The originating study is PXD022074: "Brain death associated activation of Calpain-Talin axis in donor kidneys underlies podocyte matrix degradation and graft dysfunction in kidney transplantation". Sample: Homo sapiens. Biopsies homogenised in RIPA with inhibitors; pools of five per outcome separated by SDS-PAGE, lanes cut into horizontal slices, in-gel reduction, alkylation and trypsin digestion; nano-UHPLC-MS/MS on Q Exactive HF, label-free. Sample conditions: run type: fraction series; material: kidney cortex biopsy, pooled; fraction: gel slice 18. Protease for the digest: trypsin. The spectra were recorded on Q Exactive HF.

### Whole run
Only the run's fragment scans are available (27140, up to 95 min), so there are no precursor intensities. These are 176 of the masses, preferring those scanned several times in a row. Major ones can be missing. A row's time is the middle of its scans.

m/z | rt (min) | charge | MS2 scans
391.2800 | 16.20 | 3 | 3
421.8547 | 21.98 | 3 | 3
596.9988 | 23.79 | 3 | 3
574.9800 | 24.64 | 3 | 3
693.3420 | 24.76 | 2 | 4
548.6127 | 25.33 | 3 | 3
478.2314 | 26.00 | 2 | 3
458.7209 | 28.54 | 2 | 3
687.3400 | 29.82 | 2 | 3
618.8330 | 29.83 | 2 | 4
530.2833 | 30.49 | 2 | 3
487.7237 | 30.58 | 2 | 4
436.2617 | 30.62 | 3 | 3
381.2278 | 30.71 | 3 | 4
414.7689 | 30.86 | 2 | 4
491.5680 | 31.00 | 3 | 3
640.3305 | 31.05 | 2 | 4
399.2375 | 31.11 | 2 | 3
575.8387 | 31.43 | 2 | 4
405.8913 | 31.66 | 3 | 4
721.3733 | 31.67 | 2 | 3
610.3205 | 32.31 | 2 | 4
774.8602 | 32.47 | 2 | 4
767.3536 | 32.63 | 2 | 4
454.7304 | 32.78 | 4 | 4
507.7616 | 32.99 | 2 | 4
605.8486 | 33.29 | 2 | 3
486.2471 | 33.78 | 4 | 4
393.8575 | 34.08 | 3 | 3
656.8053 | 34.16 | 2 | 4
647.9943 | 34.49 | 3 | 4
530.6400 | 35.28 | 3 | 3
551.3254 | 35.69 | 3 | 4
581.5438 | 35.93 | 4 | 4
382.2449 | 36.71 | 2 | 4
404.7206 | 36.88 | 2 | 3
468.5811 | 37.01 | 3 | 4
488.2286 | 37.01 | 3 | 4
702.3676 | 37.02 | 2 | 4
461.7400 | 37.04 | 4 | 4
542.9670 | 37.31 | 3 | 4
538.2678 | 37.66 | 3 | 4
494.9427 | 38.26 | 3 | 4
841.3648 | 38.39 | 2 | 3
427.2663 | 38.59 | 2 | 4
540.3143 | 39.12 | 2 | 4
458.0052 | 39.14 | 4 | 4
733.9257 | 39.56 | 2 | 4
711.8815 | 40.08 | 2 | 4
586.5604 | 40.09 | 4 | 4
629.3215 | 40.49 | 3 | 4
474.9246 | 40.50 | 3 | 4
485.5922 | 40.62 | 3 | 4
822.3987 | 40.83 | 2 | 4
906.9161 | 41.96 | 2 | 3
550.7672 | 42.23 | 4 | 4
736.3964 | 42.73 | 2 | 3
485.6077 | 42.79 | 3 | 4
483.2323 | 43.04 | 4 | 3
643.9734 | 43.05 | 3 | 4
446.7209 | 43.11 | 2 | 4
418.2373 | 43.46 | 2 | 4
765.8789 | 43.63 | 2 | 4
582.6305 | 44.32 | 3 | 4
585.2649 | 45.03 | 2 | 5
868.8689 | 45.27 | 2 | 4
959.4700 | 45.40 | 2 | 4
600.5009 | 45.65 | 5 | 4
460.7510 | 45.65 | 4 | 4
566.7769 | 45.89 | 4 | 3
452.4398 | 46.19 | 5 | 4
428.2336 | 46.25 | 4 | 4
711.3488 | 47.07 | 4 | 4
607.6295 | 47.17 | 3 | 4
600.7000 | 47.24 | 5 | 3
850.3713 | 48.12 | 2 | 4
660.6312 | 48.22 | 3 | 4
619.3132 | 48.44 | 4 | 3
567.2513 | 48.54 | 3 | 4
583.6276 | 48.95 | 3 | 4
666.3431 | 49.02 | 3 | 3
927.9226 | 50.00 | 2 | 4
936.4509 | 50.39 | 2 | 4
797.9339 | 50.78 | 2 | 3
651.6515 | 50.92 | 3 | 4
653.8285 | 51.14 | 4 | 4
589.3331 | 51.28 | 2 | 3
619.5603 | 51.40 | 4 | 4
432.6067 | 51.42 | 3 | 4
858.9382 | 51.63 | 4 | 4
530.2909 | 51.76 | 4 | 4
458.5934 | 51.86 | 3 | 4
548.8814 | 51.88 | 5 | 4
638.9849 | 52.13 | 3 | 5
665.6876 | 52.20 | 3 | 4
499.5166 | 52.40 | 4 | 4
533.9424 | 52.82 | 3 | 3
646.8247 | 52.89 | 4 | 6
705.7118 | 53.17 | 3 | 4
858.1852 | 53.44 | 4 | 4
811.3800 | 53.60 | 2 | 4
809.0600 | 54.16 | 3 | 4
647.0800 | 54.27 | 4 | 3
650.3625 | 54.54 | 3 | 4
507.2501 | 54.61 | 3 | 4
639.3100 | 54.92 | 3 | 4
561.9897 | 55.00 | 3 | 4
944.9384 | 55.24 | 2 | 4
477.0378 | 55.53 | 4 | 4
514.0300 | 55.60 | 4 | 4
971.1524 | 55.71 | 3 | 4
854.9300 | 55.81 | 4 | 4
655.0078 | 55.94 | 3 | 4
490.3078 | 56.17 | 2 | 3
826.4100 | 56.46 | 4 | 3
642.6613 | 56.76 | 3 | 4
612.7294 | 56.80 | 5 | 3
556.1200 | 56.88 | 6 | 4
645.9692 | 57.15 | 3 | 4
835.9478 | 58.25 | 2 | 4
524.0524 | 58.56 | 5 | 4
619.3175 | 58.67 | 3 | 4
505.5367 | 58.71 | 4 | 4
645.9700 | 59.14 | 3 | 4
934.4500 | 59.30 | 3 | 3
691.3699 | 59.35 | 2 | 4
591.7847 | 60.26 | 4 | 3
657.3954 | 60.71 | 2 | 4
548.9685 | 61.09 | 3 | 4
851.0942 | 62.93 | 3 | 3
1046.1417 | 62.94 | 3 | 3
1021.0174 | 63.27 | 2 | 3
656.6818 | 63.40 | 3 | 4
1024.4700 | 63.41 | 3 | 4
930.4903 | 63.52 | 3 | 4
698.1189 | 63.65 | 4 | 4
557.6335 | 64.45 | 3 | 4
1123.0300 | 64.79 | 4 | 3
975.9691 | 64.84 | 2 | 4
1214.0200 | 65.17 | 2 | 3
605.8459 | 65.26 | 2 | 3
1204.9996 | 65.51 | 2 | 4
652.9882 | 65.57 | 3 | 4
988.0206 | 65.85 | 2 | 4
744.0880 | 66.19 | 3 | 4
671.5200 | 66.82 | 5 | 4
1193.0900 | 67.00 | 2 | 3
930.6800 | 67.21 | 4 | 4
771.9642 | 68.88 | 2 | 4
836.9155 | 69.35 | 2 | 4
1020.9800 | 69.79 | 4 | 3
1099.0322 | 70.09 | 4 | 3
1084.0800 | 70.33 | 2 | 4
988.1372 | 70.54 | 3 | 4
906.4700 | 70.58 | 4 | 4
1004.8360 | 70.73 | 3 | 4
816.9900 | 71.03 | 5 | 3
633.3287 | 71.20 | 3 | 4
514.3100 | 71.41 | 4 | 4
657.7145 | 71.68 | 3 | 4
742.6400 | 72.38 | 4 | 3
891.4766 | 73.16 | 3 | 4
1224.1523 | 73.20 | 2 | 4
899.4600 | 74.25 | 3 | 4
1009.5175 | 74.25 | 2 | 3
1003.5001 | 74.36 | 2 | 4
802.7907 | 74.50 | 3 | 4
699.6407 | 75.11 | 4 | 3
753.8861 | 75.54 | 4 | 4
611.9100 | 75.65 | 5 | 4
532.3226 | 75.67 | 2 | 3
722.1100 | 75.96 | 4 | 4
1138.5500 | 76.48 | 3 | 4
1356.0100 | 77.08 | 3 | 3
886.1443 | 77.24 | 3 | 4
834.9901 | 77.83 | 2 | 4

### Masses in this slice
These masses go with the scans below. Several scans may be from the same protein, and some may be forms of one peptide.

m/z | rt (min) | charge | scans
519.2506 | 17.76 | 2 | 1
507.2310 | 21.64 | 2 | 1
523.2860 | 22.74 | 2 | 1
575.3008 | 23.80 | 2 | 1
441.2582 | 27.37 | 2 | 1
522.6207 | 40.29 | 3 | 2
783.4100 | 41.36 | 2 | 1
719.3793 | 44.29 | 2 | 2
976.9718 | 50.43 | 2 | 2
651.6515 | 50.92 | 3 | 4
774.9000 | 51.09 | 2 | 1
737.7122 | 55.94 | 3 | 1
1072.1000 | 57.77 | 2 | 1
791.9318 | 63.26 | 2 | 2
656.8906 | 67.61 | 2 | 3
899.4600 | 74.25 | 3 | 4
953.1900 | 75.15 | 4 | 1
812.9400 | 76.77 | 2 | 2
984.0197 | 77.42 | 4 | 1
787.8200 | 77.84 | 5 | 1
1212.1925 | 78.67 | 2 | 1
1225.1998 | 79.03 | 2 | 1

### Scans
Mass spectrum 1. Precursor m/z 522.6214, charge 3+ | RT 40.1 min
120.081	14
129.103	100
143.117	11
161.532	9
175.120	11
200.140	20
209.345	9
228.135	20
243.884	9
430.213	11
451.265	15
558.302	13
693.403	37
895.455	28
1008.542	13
Best match: KNIMALSDGGKLYR - 0.90
Assigned peaks:
693.403: y6
895.455: y8
451.265: y3
558.302: b5
1008.542: y9
430.213: NIMA internal
175.120: y1

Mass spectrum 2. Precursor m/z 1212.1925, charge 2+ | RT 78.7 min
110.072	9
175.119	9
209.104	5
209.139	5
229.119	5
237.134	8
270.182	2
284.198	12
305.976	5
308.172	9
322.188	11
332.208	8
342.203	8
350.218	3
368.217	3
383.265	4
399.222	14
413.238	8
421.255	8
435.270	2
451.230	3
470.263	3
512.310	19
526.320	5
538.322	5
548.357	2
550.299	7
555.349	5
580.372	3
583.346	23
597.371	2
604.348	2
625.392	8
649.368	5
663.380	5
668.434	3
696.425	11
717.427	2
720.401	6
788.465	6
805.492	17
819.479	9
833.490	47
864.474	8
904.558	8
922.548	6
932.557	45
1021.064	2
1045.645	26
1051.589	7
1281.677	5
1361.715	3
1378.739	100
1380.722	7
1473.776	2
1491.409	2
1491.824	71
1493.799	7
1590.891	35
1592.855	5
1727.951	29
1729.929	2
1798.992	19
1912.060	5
Best match: IGIVELAHVLPTEENFLLLFR - 0.99
Assigned peaks:
1378.739: y11
1491.824: y12
833.490: b8
932.557: b9
1590.891: y13
1727.951: y14
1045.645: b10
512.310: b5
1798.992: y15
805.492: a8
399.222: GIVE internal
284.198: b3
696.425: b7
322.188: y2
110.072: Imm-H
175.119: y1
308.172: AHV internal
342.203: IVE internal
421.255: LAHV internal
904.558: a9
413.238: VELA internal
237.134: HV internal
625.392: b6
864.474: y14(2+)
1051.589: y8
922.548: y7
1912.060: y16
229.119: VE internal
209.139: HV-CO internal
209.104: AH internal
1281.677: y10
383.265: b4
1361.715: y11-NH3
350.218: HVL internal
451.230: ELAH internal
668.434: a7
435.270: y3
270.182: GIV internal
1021.064: y17(2+)
548.357: y4

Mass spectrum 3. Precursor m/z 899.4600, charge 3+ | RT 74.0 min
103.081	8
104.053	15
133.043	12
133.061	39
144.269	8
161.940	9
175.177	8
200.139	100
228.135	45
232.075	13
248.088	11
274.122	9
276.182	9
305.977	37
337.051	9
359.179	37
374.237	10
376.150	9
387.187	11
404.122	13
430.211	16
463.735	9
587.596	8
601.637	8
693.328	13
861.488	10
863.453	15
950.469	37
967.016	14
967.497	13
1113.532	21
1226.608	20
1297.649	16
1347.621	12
Best match: NIMALSDGGKLYRTDLALILC[Carbamidomethyl]AGDN isolated at M+2 - 0.90
Assigned peaks:
200.139: a2
228.135: b2
133.061: y1
359.179: b3
430.211: b4
104.053: Imm-M
967.016: b18(2+)
232.075: C[Carbamidomethyl]A internal
404.122: C[Carbamidomethyl]AGD internal
133.043: Imm-C(cam)
387.187: ALSD internal
248.088: y2
376.150: y4
274.122: LC[Carbamidomethyl] internal

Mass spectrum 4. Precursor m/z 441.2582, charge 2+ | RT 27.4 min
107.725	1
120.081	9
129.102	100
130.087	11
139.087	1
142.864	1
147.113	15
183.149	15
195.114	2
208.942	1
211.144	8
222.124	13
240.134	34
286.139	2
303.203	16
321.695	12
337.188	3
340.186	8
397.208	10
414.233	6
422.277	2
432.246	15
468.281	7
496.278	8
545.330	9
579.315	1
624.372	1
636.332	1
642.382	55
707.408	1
Best match: [Gln->pyro-Glu]-QKPIEGVK - 0.99
Assigned peaks:
129.102: y1-H2O
642.382: y6
240.134: b2
303.203: y3
432.246: y4
183.149: PI-CO internal
147.113: y1
222.124: b2-H2O
321.695: y6(2+)
130.087: y1-NH3
397.208: PIEG internal
545.330: y5
496.278: PIEGV internal
211.144: PI internal
340.186: PIE internal
468.281: KPIE internal
414.233: y4-H2O
337.188: b3
286.139: EGV internal
624.372: y6-H2O
636.332: b6
579.315: b5

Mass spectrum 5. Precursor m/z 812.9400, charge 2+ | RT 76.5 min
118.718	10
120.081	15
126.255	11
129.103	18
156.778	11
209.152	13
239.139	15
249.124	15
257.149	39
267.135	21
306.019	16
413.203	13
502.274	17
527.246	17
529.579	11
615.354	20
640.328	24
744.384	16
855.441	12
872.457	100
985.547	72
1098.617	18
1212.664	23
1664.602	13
Best match: [Acetyl]-ELQNLIQELQQAR - 0.85
Assigned peaks:
872.457: y7
985.547: y8
257.149: a2
640.328: b5
1212.664: y10
267.135: b2-H2O
615.354: y5
1098.617: y9
502.274: y4
527.246: b4
413.203: b3
855.441: y7-NH3

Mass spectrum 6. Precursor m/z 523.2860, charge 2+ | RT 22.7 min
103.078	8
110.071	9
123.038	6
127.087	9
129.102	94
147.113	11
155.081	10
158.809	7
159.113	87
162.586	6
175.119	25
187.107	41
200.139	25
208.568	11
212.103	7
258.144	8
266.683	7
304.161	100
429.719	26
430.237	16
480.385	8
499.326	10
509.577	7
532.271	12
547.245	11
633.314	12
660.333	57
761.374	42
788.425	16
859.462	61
Best match: SVAKLQDER - 0.99
Assigned peaks:
304.161: y2
159.113: a2
859.462: y7
660.333: y5
187.107: b2
175.119: y1
200.139: AK internal
430.237: y7(2+)
788.425: y6
547.245: y4
499.326: b5
258.144: b3

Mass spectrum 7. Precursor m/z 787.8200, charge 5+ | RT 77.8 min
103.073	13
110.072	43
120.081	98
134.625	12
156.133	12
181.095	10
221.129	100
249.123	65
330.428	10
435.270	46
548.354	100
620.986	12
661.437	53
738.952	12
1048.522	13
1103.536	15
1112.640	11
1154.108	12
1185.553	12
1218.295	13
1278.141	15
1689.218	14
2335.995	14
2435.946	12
Best match: TFVDQYGQRDDGKIGIVELAHVLPTEENFLLLFR isolated at M+2 - 0.55
Assigned peaks:
221.129: a2
548.354: y4
120.081: Imm-F
249.123: b2
661.437: y5
435.270: y3
110.072: Imm-H

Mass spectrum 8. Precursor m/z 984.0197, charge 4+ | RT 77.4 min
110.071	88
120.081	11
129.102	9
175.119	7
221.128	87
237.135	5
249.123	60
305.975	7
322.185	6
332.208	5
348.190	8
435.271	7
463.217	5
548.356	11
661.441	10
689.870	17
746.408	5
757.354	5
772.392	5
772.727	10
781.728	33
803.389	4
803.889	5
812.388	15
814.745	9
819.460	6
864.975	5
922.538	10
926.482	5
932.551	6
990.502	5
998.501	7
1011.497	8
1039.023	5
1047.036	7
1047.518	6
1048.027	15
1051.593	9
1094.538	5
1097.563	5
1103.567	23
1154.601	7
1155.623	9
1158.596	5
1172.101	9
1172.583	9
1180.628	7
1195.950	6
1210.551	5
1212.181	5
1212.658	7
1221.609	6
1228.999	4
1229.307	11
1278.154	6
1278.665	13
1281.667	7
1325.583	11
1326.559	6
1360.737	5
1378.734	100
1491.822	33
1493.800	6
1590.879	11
Against scan 2, the neutral mass is about 1509.68 Da heavier. Recurring here: that scan's y3, y4, y7, y8, y10, y11, y12 and y13.
Best match: TFVDQYGQRDDGKIGIVELAHVLPTEENFLLLFR - 0.99
Assigned peaks:
1378.734: y11
110.071: Imm-H
221.128: a2
249.123: b2
781.728: b21(3+)
1491.822: y12
1103.567: b20(2+)
689.870: y11(2+)
812.388: b14(2+)
1278.665: b23(2+) isotope
1325.583: b11
548.356: y4
120.081: Imm-F
1590.879: y13
922.538: y7
661.441: y5
814.745: b22(3+)
1051.593: y8
1172.101: b21(2+)
1011.497: b18(2+)
348.190: b3
175.119: y1
1281.667: y10
1180.628: y9
435.271: y3
322.185: y2
1278.154: b23(2+)
1221.609: b22(2+)
1195.950: y31(3+)
1094.538: b20-H2O(2+)
463.217: b4
746.408: y12(2+)
1212.181: y21(2+)
1210.551: b10
803.889: b14-NH3(2+)
237.135: HV internal
1360.737: y11-H2O
803.389: b14-H2O(2+)
1228.999: y32(3+)

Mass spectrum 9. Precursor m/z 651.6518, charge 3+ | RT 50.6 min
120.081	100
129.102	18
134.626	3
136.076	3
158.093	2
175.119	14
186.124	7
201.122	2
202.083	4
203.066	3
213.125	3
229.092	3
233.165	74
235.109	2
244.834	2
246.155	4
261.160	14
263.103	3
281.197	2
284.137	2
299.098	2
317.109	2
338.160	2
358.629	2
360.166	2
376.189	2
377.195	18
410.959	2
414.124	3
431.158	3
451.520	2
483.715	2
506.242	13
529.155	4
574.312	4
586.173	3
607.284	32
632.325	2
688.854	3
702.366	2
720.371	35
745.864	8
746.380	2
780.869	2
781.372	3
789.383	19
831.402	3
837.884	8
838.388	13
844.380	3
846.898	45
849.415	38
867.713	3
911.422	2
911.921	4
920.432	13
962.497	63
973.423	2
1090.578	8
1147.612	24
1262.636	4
Best match: LFDSNNDGKLELTEMAR - 0.99
Assigned peaks:
120.081: Imm-F
233.165: a2
962.497: y8
846.898: y15(2+)
849.415: y7
720.371: y6
607.284: y5
1147.612: y10
789.383: y14(2+)
377.195: y3
175.119: y1
261.160: b2
506.242: y4
920.432: y16(2+)
838.388: y15-NH3(2+)
1090.578: y9
745.864: y13(2+)
837.884: y15-H2O(2+)
186.124: GK internal
1262.636: y11
911.921: y16-NH3(2+)
574.312: y10(2+)
246.155: y2
202.083: SN internal
263.103: FD internal
781.372: y14-NH3(2+) isotope
203.066: DS internal
831.402: y7-H2O
688.854: y12(2+)
229.092: NN internal
376.189: b3
973.423: b9-H2O
235.109: FD-CO internal
780.869: y14-NH3(2+)
158.093: y1-NH3
911.422: y16-H2O(2+)
702.366: y6-H2O
317.109: DSN internal
299.098: DSN-H2O internal
360.166: y3-NH3

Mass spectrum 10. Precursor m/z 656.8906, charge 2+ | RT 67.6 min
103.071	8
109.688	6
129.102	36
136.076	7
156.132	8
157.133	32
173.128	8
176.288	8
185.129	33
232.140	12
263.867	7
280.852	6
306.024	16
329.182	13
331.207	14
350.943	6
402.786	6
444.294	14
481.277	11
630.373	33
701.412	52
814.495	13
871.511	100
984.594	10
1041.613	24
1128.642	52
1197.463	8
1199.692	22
Best match: IASGLGLAWIVGR - 0.99
Assigned peaks:
871.511: y8
701.412: y6
1128.642: y11
185.129: b2
630.373: y5
157.133: a2
1041.613: y10
1199.692: y12
331.207: y3
444.294: y4
329.182: b4
814.495: y7
232.140: y2
481.277: b6-H2O
984.594: y9

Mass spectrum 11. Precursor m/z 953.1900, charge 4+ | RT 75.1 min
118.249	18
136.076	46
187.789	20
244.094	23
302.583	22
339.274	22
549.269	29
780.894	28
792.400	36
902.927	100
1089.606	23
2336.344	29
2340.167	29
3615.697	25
Best match: EFNKAFELYDQDGN[Deamidated]GYIDENELDALLKDLC[Carbamidomethyl]EK - 0.40; alternatively EFN[Deamidated]KAFELYDQDGNGYIDENELDALLKDLC[Carbamidomethyl]EK - 0.10; alternatively EFNKAFELYDQDGNGYIDENELDALLKDLC[Carbamidomethyl]EK isolated at M+1 - 0.05
Assigned peaks for the leading candidate:
902.927: y15(2+)
136.076: Imm-Y
792.400: y6
549.269: y4
780.894: y13(2+)
1089.606: y9
244.094: DQ internal

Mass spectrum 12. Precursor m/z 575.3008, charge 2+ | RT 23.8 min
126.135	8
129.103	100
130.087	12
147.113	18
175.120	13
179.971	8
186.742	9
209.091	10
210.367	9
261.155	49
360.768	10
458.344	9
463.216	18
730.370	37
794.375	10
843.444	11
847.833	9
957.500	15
Best match: KNIM[Oxidation]ALSDGGK - 0.90
Assigned peaks:
129.103: y1-H2O
261.155: y3
730.370: y8-CH4SO
463.216: y5
147.113: y1
957.500: y10-CH4SO
130.087: y1-NH3
794.375: y8

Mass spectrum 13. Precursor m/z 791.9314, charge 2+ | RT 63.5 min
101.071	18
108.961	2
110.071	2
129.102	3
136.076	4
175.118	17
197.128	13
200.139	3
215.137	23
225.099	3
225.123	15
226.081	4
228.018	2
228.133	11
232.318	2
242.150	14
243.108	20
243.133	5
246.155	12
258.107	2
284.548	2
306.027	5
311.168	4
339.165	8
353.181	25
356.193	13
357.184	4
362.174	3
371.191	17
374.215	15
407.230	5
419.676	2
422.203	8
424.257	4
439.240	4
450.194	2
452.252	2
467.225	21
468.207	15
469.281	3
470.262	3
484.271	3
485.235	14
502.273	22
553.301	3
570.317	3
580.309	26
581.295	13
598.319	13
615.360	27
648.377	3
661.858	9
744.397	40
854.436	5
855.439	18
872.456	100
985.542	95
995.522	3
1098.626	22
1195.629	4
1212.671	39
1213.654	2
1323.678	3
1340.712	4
Against scan 5, this peptide measures about 42.02 Da lighter. The peaks in common include that scan's y4, y5, y7, y8, y9 and y10. Moved by the same mass: scan 5's b3 to 371.191, b4 to 485.235, b5 to 598.319.
Best match: ELQNLIQELQQAR - 0.99
Assigned peaks:
872.456: y7
985.542: y8
744.397: y6
1212.671: y10
615.360: y5
580.309: b5-H2O
353.181: b3-H2O
215.137: a2
502.273: y4
1098.626: y9
467.225: b4-H2O
243.108: QN internal
101.071: Imm-Q
175.118: y1
371.191: b3
225.123: b2-H2O
468.207: b4-NH3
374.215: y3
242.150: LQ internal
485.235: b4
598.319: b5
356.193: LQN internal
581.295: b5-NH3
246.155: y2
228.133: NL internal
661.858: y11-H2O(2+)
243.133: b2
357.184: y3-NH3
200.139: NL-CO internal
484.271: y8-H2O(2+)
258.107: QE internal

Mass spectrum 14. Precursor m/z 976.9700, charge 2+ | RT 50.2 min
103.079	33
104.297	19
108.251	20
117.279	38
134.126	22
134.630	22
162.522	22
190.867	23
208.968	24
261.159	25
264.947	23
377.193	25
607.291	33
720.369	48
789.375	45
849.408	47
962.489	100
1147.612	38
Same neutral mass as scan 9, at another charge and at about the same time. Shared peaks include scan 9's b2, y3, y5, y6, y7, y8, y10 and y14(2+).
Best match: LFDSNNDGKLELTEMAR - 0.99
Assigned peaks:
962.489: y8
720.369: y6
849.408: y7
789.375: y14(2+)
1147.612: y10
607.291: y5
377.193: y3
261.159: b2

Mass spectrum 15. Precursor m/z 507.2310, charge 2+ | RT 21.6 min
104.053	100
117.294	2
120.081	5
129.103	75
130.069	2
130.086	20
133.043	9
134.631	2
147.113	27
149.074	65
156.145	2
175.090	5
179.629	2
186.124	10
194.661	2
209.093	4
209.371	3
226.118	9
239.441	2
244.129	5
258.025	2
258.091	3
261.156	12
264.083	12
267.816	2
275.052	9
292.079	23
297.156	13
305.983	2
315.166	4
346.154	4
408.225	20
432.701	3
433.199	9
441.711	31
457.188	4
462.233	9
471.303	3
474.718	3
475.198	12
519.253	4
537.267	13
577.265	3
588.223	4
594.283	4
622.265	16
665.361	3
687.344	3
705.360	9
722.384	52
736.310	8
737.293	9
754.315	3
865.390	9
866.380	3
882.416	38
Best match: MC[Carbamidomethyl]GKEFNK - 0.99
Assigned peaks:
104.053: Imm-M
129.103: y1-H2O
722.384: y6
882.416: y7
441.711: y7(2+)
147.113: y1
292.079: b2
130.086: y1-NH3
408.225: y3
537.267: y4
297.156: GKE-H2O internal
475.198: C[Carbamidomethyl]GKE internal
264.083: a2
261.156: y2
186.124: GK internal
865.390: y7-NH3
433.199: y7-NH3(2+)
133.043: Imm-C(cam)
462.233: GKEF internal
705.360: y6-NH3
120.081: Imm-F
244.129: y2-NH3
315.166: GKE internal
346.154: C[Carbamidomethyl]GK internal
588.223: b5-H2O
519.253: y4-H2O
432.701: y7-H2O(2+)
665.361: y5

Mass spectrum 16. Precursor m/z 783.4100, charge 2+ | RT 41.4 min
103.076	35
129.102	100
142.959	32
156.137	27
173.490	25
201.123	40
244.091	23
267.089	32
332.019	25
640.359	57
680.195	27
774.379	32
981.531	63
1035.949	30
Best match: QDLDINNITTYKK - 0.90
Assigned peaks:
129.102: y1-H2O
981.531: y8
640.359: y5
244.091: b2

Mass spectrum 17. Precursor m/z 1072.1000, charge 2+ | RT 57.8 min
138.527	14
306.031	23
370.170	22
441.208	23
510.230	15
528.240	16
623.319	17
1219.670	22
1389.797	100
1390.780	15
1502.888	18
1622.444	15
Best match: [Acetyl]-VNNASLIGLGYTQTLRPGVK - 0.40
Assigned peaks:
1389.797: y13
441.208: b4
1219.670: y11
370.170: b3
1502.888: y14
623.319: b6-H2O
528.240: b5
510.230: b5-H2O

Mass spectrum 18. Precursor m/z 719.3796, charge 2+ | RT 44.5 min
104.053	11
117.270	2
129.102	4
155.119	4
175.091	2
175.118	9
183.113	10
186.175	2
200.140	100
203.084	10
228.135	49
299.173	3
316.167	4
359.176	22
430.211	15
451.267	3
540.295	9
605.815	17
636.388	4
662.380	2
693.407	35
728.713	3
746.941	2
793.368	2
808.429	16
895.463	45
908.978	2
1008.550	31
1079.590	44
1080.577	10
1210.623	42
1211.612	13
Compared with scan 1, the neutral mass is about 128.10 Da lighter. Shared peaks include scan 1's y1, y3, y6, y8 and y9. Shifted by that mass: that scan's b5 to 430.211 (b4 here).
Best match: NIMALSDGGKLYR - 0.99
Assigned peaks:
200.140: a2
228.135: b2
895.463: y8
1079.590: y10
1210.623: y11
693.407: y6
1008.550: y9
359.176: b3
605.815: y11(2+)
808.429: y7
430.211: b4
104.053: Imm-M
203.084: MA internal
175.118: y1
540.295: y10(2+)
636.388: y5
316.167: IMA internal
451.267: y3
175.091: MA-CO internal

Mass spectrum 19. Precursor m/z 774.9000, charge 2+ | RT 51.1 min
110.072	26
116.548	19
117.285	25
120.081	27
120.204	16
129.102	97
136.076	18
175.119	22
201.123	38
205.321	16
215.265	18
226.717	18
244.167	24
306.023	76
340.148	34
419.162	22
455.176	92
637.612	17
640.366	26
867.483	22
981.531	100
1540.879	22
Best match: [Gln->pyro-Glu]-QDLDINNITTYKK - 0.90
Assigned peaks:
981.531: y8
129.102: y1-H2O
455.176: b4
340.148: b3
640.366: y5
867.483: y7
136.076: Imm-Y

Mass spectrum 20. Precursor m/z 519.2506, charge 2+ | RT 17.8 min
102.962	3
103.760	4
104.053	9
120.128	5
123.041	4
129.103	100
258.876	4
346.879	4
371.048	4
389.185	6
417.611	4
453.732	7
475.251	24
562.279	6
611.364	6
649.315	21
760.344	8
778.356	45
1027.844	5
Best match: MKESSPSGSK - 0.90
Assigned peaks:
129.103: y1-H2O
778.356: y8
475.251: y5
649.315: y7
104.053: Imm-M
760.344: y8-H2O
453.732: y9(2+)
562.279: y6
389.185: b3

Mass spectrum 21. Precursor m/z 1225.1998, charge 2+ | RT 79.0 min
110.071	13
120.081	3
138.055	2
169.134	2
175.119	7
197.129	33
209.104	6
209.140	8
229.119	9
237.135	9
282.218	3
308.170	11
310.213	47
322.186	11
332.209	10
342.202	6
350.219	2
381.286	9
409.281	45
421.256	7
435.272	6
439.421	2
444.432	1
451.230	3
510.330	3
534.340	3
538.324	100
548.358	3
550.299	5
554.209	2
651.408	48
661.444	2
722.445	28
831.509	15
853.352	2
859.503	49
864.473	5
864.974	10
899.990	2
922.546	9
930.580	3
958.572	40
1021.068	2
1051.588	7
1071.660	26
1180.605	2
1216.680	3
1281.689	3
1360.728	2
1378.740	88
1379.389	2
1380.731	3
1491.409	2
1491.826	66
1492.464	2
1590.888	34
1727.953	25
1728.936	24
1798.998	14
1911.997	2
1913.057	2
Compared with scan 2, the neutral mass is about 26.01 Da heavier. Shared peaks include scan 2's y10, y11, y12, y13, y14, y14(2+), y15 and y17(2+). Moved by the same mass: that scan's b3 to 310.213, b4 to 409.281, b5 to 538.324, b6 to 651.408, b7 to 722.445.
Best match: [Delta:H(2)C(2)]-IGIVELAHVLPTEENFLLLFR - 0.90
Assigned peaks:
538.324: b5
1378.740: y11
1491.826: y12
859.503: b8
651.408: b6
310.213: b3
409.281: b4
958.572: b9
1590.888: y13
197.129: b2
722.445: b7
1071.660: b10
1727.953: y14
831.509: a8
1798.998: y15
110.071: Imm-H
322.186: y2
308.170: AHV internal
864.974: y14(2+) isotope
229.119: VE internal
922.546: y7
237.135: HV internal
381.286: a4
209.140: HV-CO internal
175.119: y1
1051.588: y8
421.256: LAHV internal
209.104: AH internal
342.202: IVE internal
435.272: y3
864.473: y14(2+)
548.358: y4
451.230: ELAH internal
510.330: a5
282.218: a3
1281.689: y10
120.081: Imm-F
1216.680: prec-NH3(2+)
930.580: a9
350.219: HVL internal
899.990: y15(2+)
169.134: a2
1360.728: y11-H2O
1021.068: y17(2+)
661.444: y5

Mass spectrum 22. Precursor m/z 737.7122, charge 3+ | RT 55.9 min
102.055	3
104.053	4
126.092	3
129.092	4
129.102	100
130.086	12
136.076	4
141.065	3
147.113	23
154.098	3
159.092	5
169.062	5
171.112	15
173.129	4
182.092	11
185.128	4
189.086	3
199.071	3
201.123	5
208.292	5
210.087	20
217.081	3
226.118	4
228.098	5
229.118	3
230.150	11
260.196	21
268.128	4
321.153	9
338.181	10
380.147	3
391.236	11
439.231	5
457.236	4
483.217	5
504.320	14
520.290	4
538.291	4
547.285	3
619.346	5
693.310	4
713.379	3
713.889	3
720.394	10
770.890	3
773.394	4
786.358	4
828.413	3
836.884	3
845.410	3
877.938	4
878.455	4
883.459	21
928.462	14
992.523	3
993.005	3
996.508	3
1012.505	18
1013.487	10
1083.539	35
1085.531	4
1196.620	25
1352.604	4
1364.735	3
Best match: [Acetyl]-ANKTVDDTKLAEYTDLMLK - 0.85
Assigned peaks:
129.102: y1-H2O
1083.539: y9
1196.620: y10
147.113: y1
883.459: y7
260.196: y2
210.087: b2-H2O
1012.505: y8
928.462: y16(2+)
504.320: y4
130.086: y1-NH3
391.236: y3
230.150: KT internal
720.394: y6
338.181: b3-H2O
201.123: TV internal
228.098: b2
439.231: b4-H2O
619.346: y5
104.053: Imm-M
173.129: TV-CO internal
185.128: LA internal
457.236: b4
538.291: b5-H2O
877.938: y15(2+)
786.358: b7
136.076: Imm-Y
992.523: y17(2+)
102.055: Imm-E
828.413: y14(2+)
189.086: DT-CO internal
713.379: y12(2+)
845.410: b15-H2O(2+)
199.071: DT-H2O internal
770.890: y13(2+)
229.118: DL internal
380.147: YTD internal
217.081: DT internal

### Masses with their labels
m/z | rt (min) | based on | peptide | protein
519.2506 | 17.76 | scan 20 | MKESSPSGSK | -
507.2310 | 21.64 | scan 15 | MC[Carbamidomethyl]GKEFNK | CALB1
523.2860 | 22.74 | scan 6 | SVAKLQDER | PSMA7 (or a close relative)
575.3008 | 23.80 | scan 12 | KNIM[Oxidation]ALSDGGK | CALB1
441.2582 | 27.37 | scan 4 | [Gln->pyro-Glu]-QKPIEGVK | NUBPL
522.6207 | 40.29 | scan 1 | KNIMALSDGGKLYR | CALB1
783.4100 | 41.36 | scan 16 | QDLDINNITTYKK | CALB1
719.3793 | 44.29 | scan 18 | NIMALSDGGKLYR | CALB1
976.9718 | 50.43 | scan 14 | LFDSNNDGKLELTEMAR | CALB1
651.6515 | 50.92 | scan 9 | LFDSNNDGKLELTEMAR | CALB1
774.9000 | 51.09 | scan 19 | [Gln->pyro-Glu]-QDLDINNITTYKK | CALB1
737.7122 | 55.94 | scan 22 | [Acetyl]-ANKTVDDTKLAEYTDLMLK | CALB1
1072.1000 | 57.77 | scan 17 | [Acetyl]-VNNASLIGLGYTQTLRPGVK (only a guess) | VDAC3, if the peptide is right
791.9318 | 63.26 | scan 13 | ELQNLIQELQQAR | CALB1
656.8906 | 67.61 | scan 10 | IASGLGLAWIVGR | MGST3
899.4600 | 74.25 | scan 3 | NIMALSDGGKLYRTDLALILC[Carbamidomethyl]AGDN isolated at M+2 | CALB1
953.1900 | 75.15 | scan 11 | EFNKAFELYDQDGN[Deamidated]GYIDENELDALLKDLC[Carbamidomethyl]EK (only a guess) | CALB1, if the peptide is right
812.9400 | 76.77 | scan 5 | [Acetyl]-ELQNLIQELQQAR | CALB1
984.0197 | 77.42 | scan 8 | TFVDQYGQRDDGKIGIVELAHVLPTEENFLLLFR | CALB1
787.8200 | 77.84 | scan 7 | TFVDQYGQRDDGKIGIVELAHVLPTEENFLLLFR isolated at M+2 (uncertain) | CALB1, if the peptide is right
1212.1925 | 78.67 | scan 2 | IGIVELAHVLPTEENFLLLFR | CALB1
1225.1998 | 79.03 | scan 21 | [Delta:H(2)C(2)]-IGIVELAHVLPTEENFLLLFR | CALB1

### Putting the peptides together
- Scans 1, 2, 3, 5, 8, 9, 12, 13, 14, 15, 16, 18, 19, 21 and 22: 11 peptides of Calbindin (CALB1, P05937). These scans cover residues 35-47, 60-93, 134-169, 186-193 and 224-261 of its 261 residues. Scans 7 and 11 may belong here too.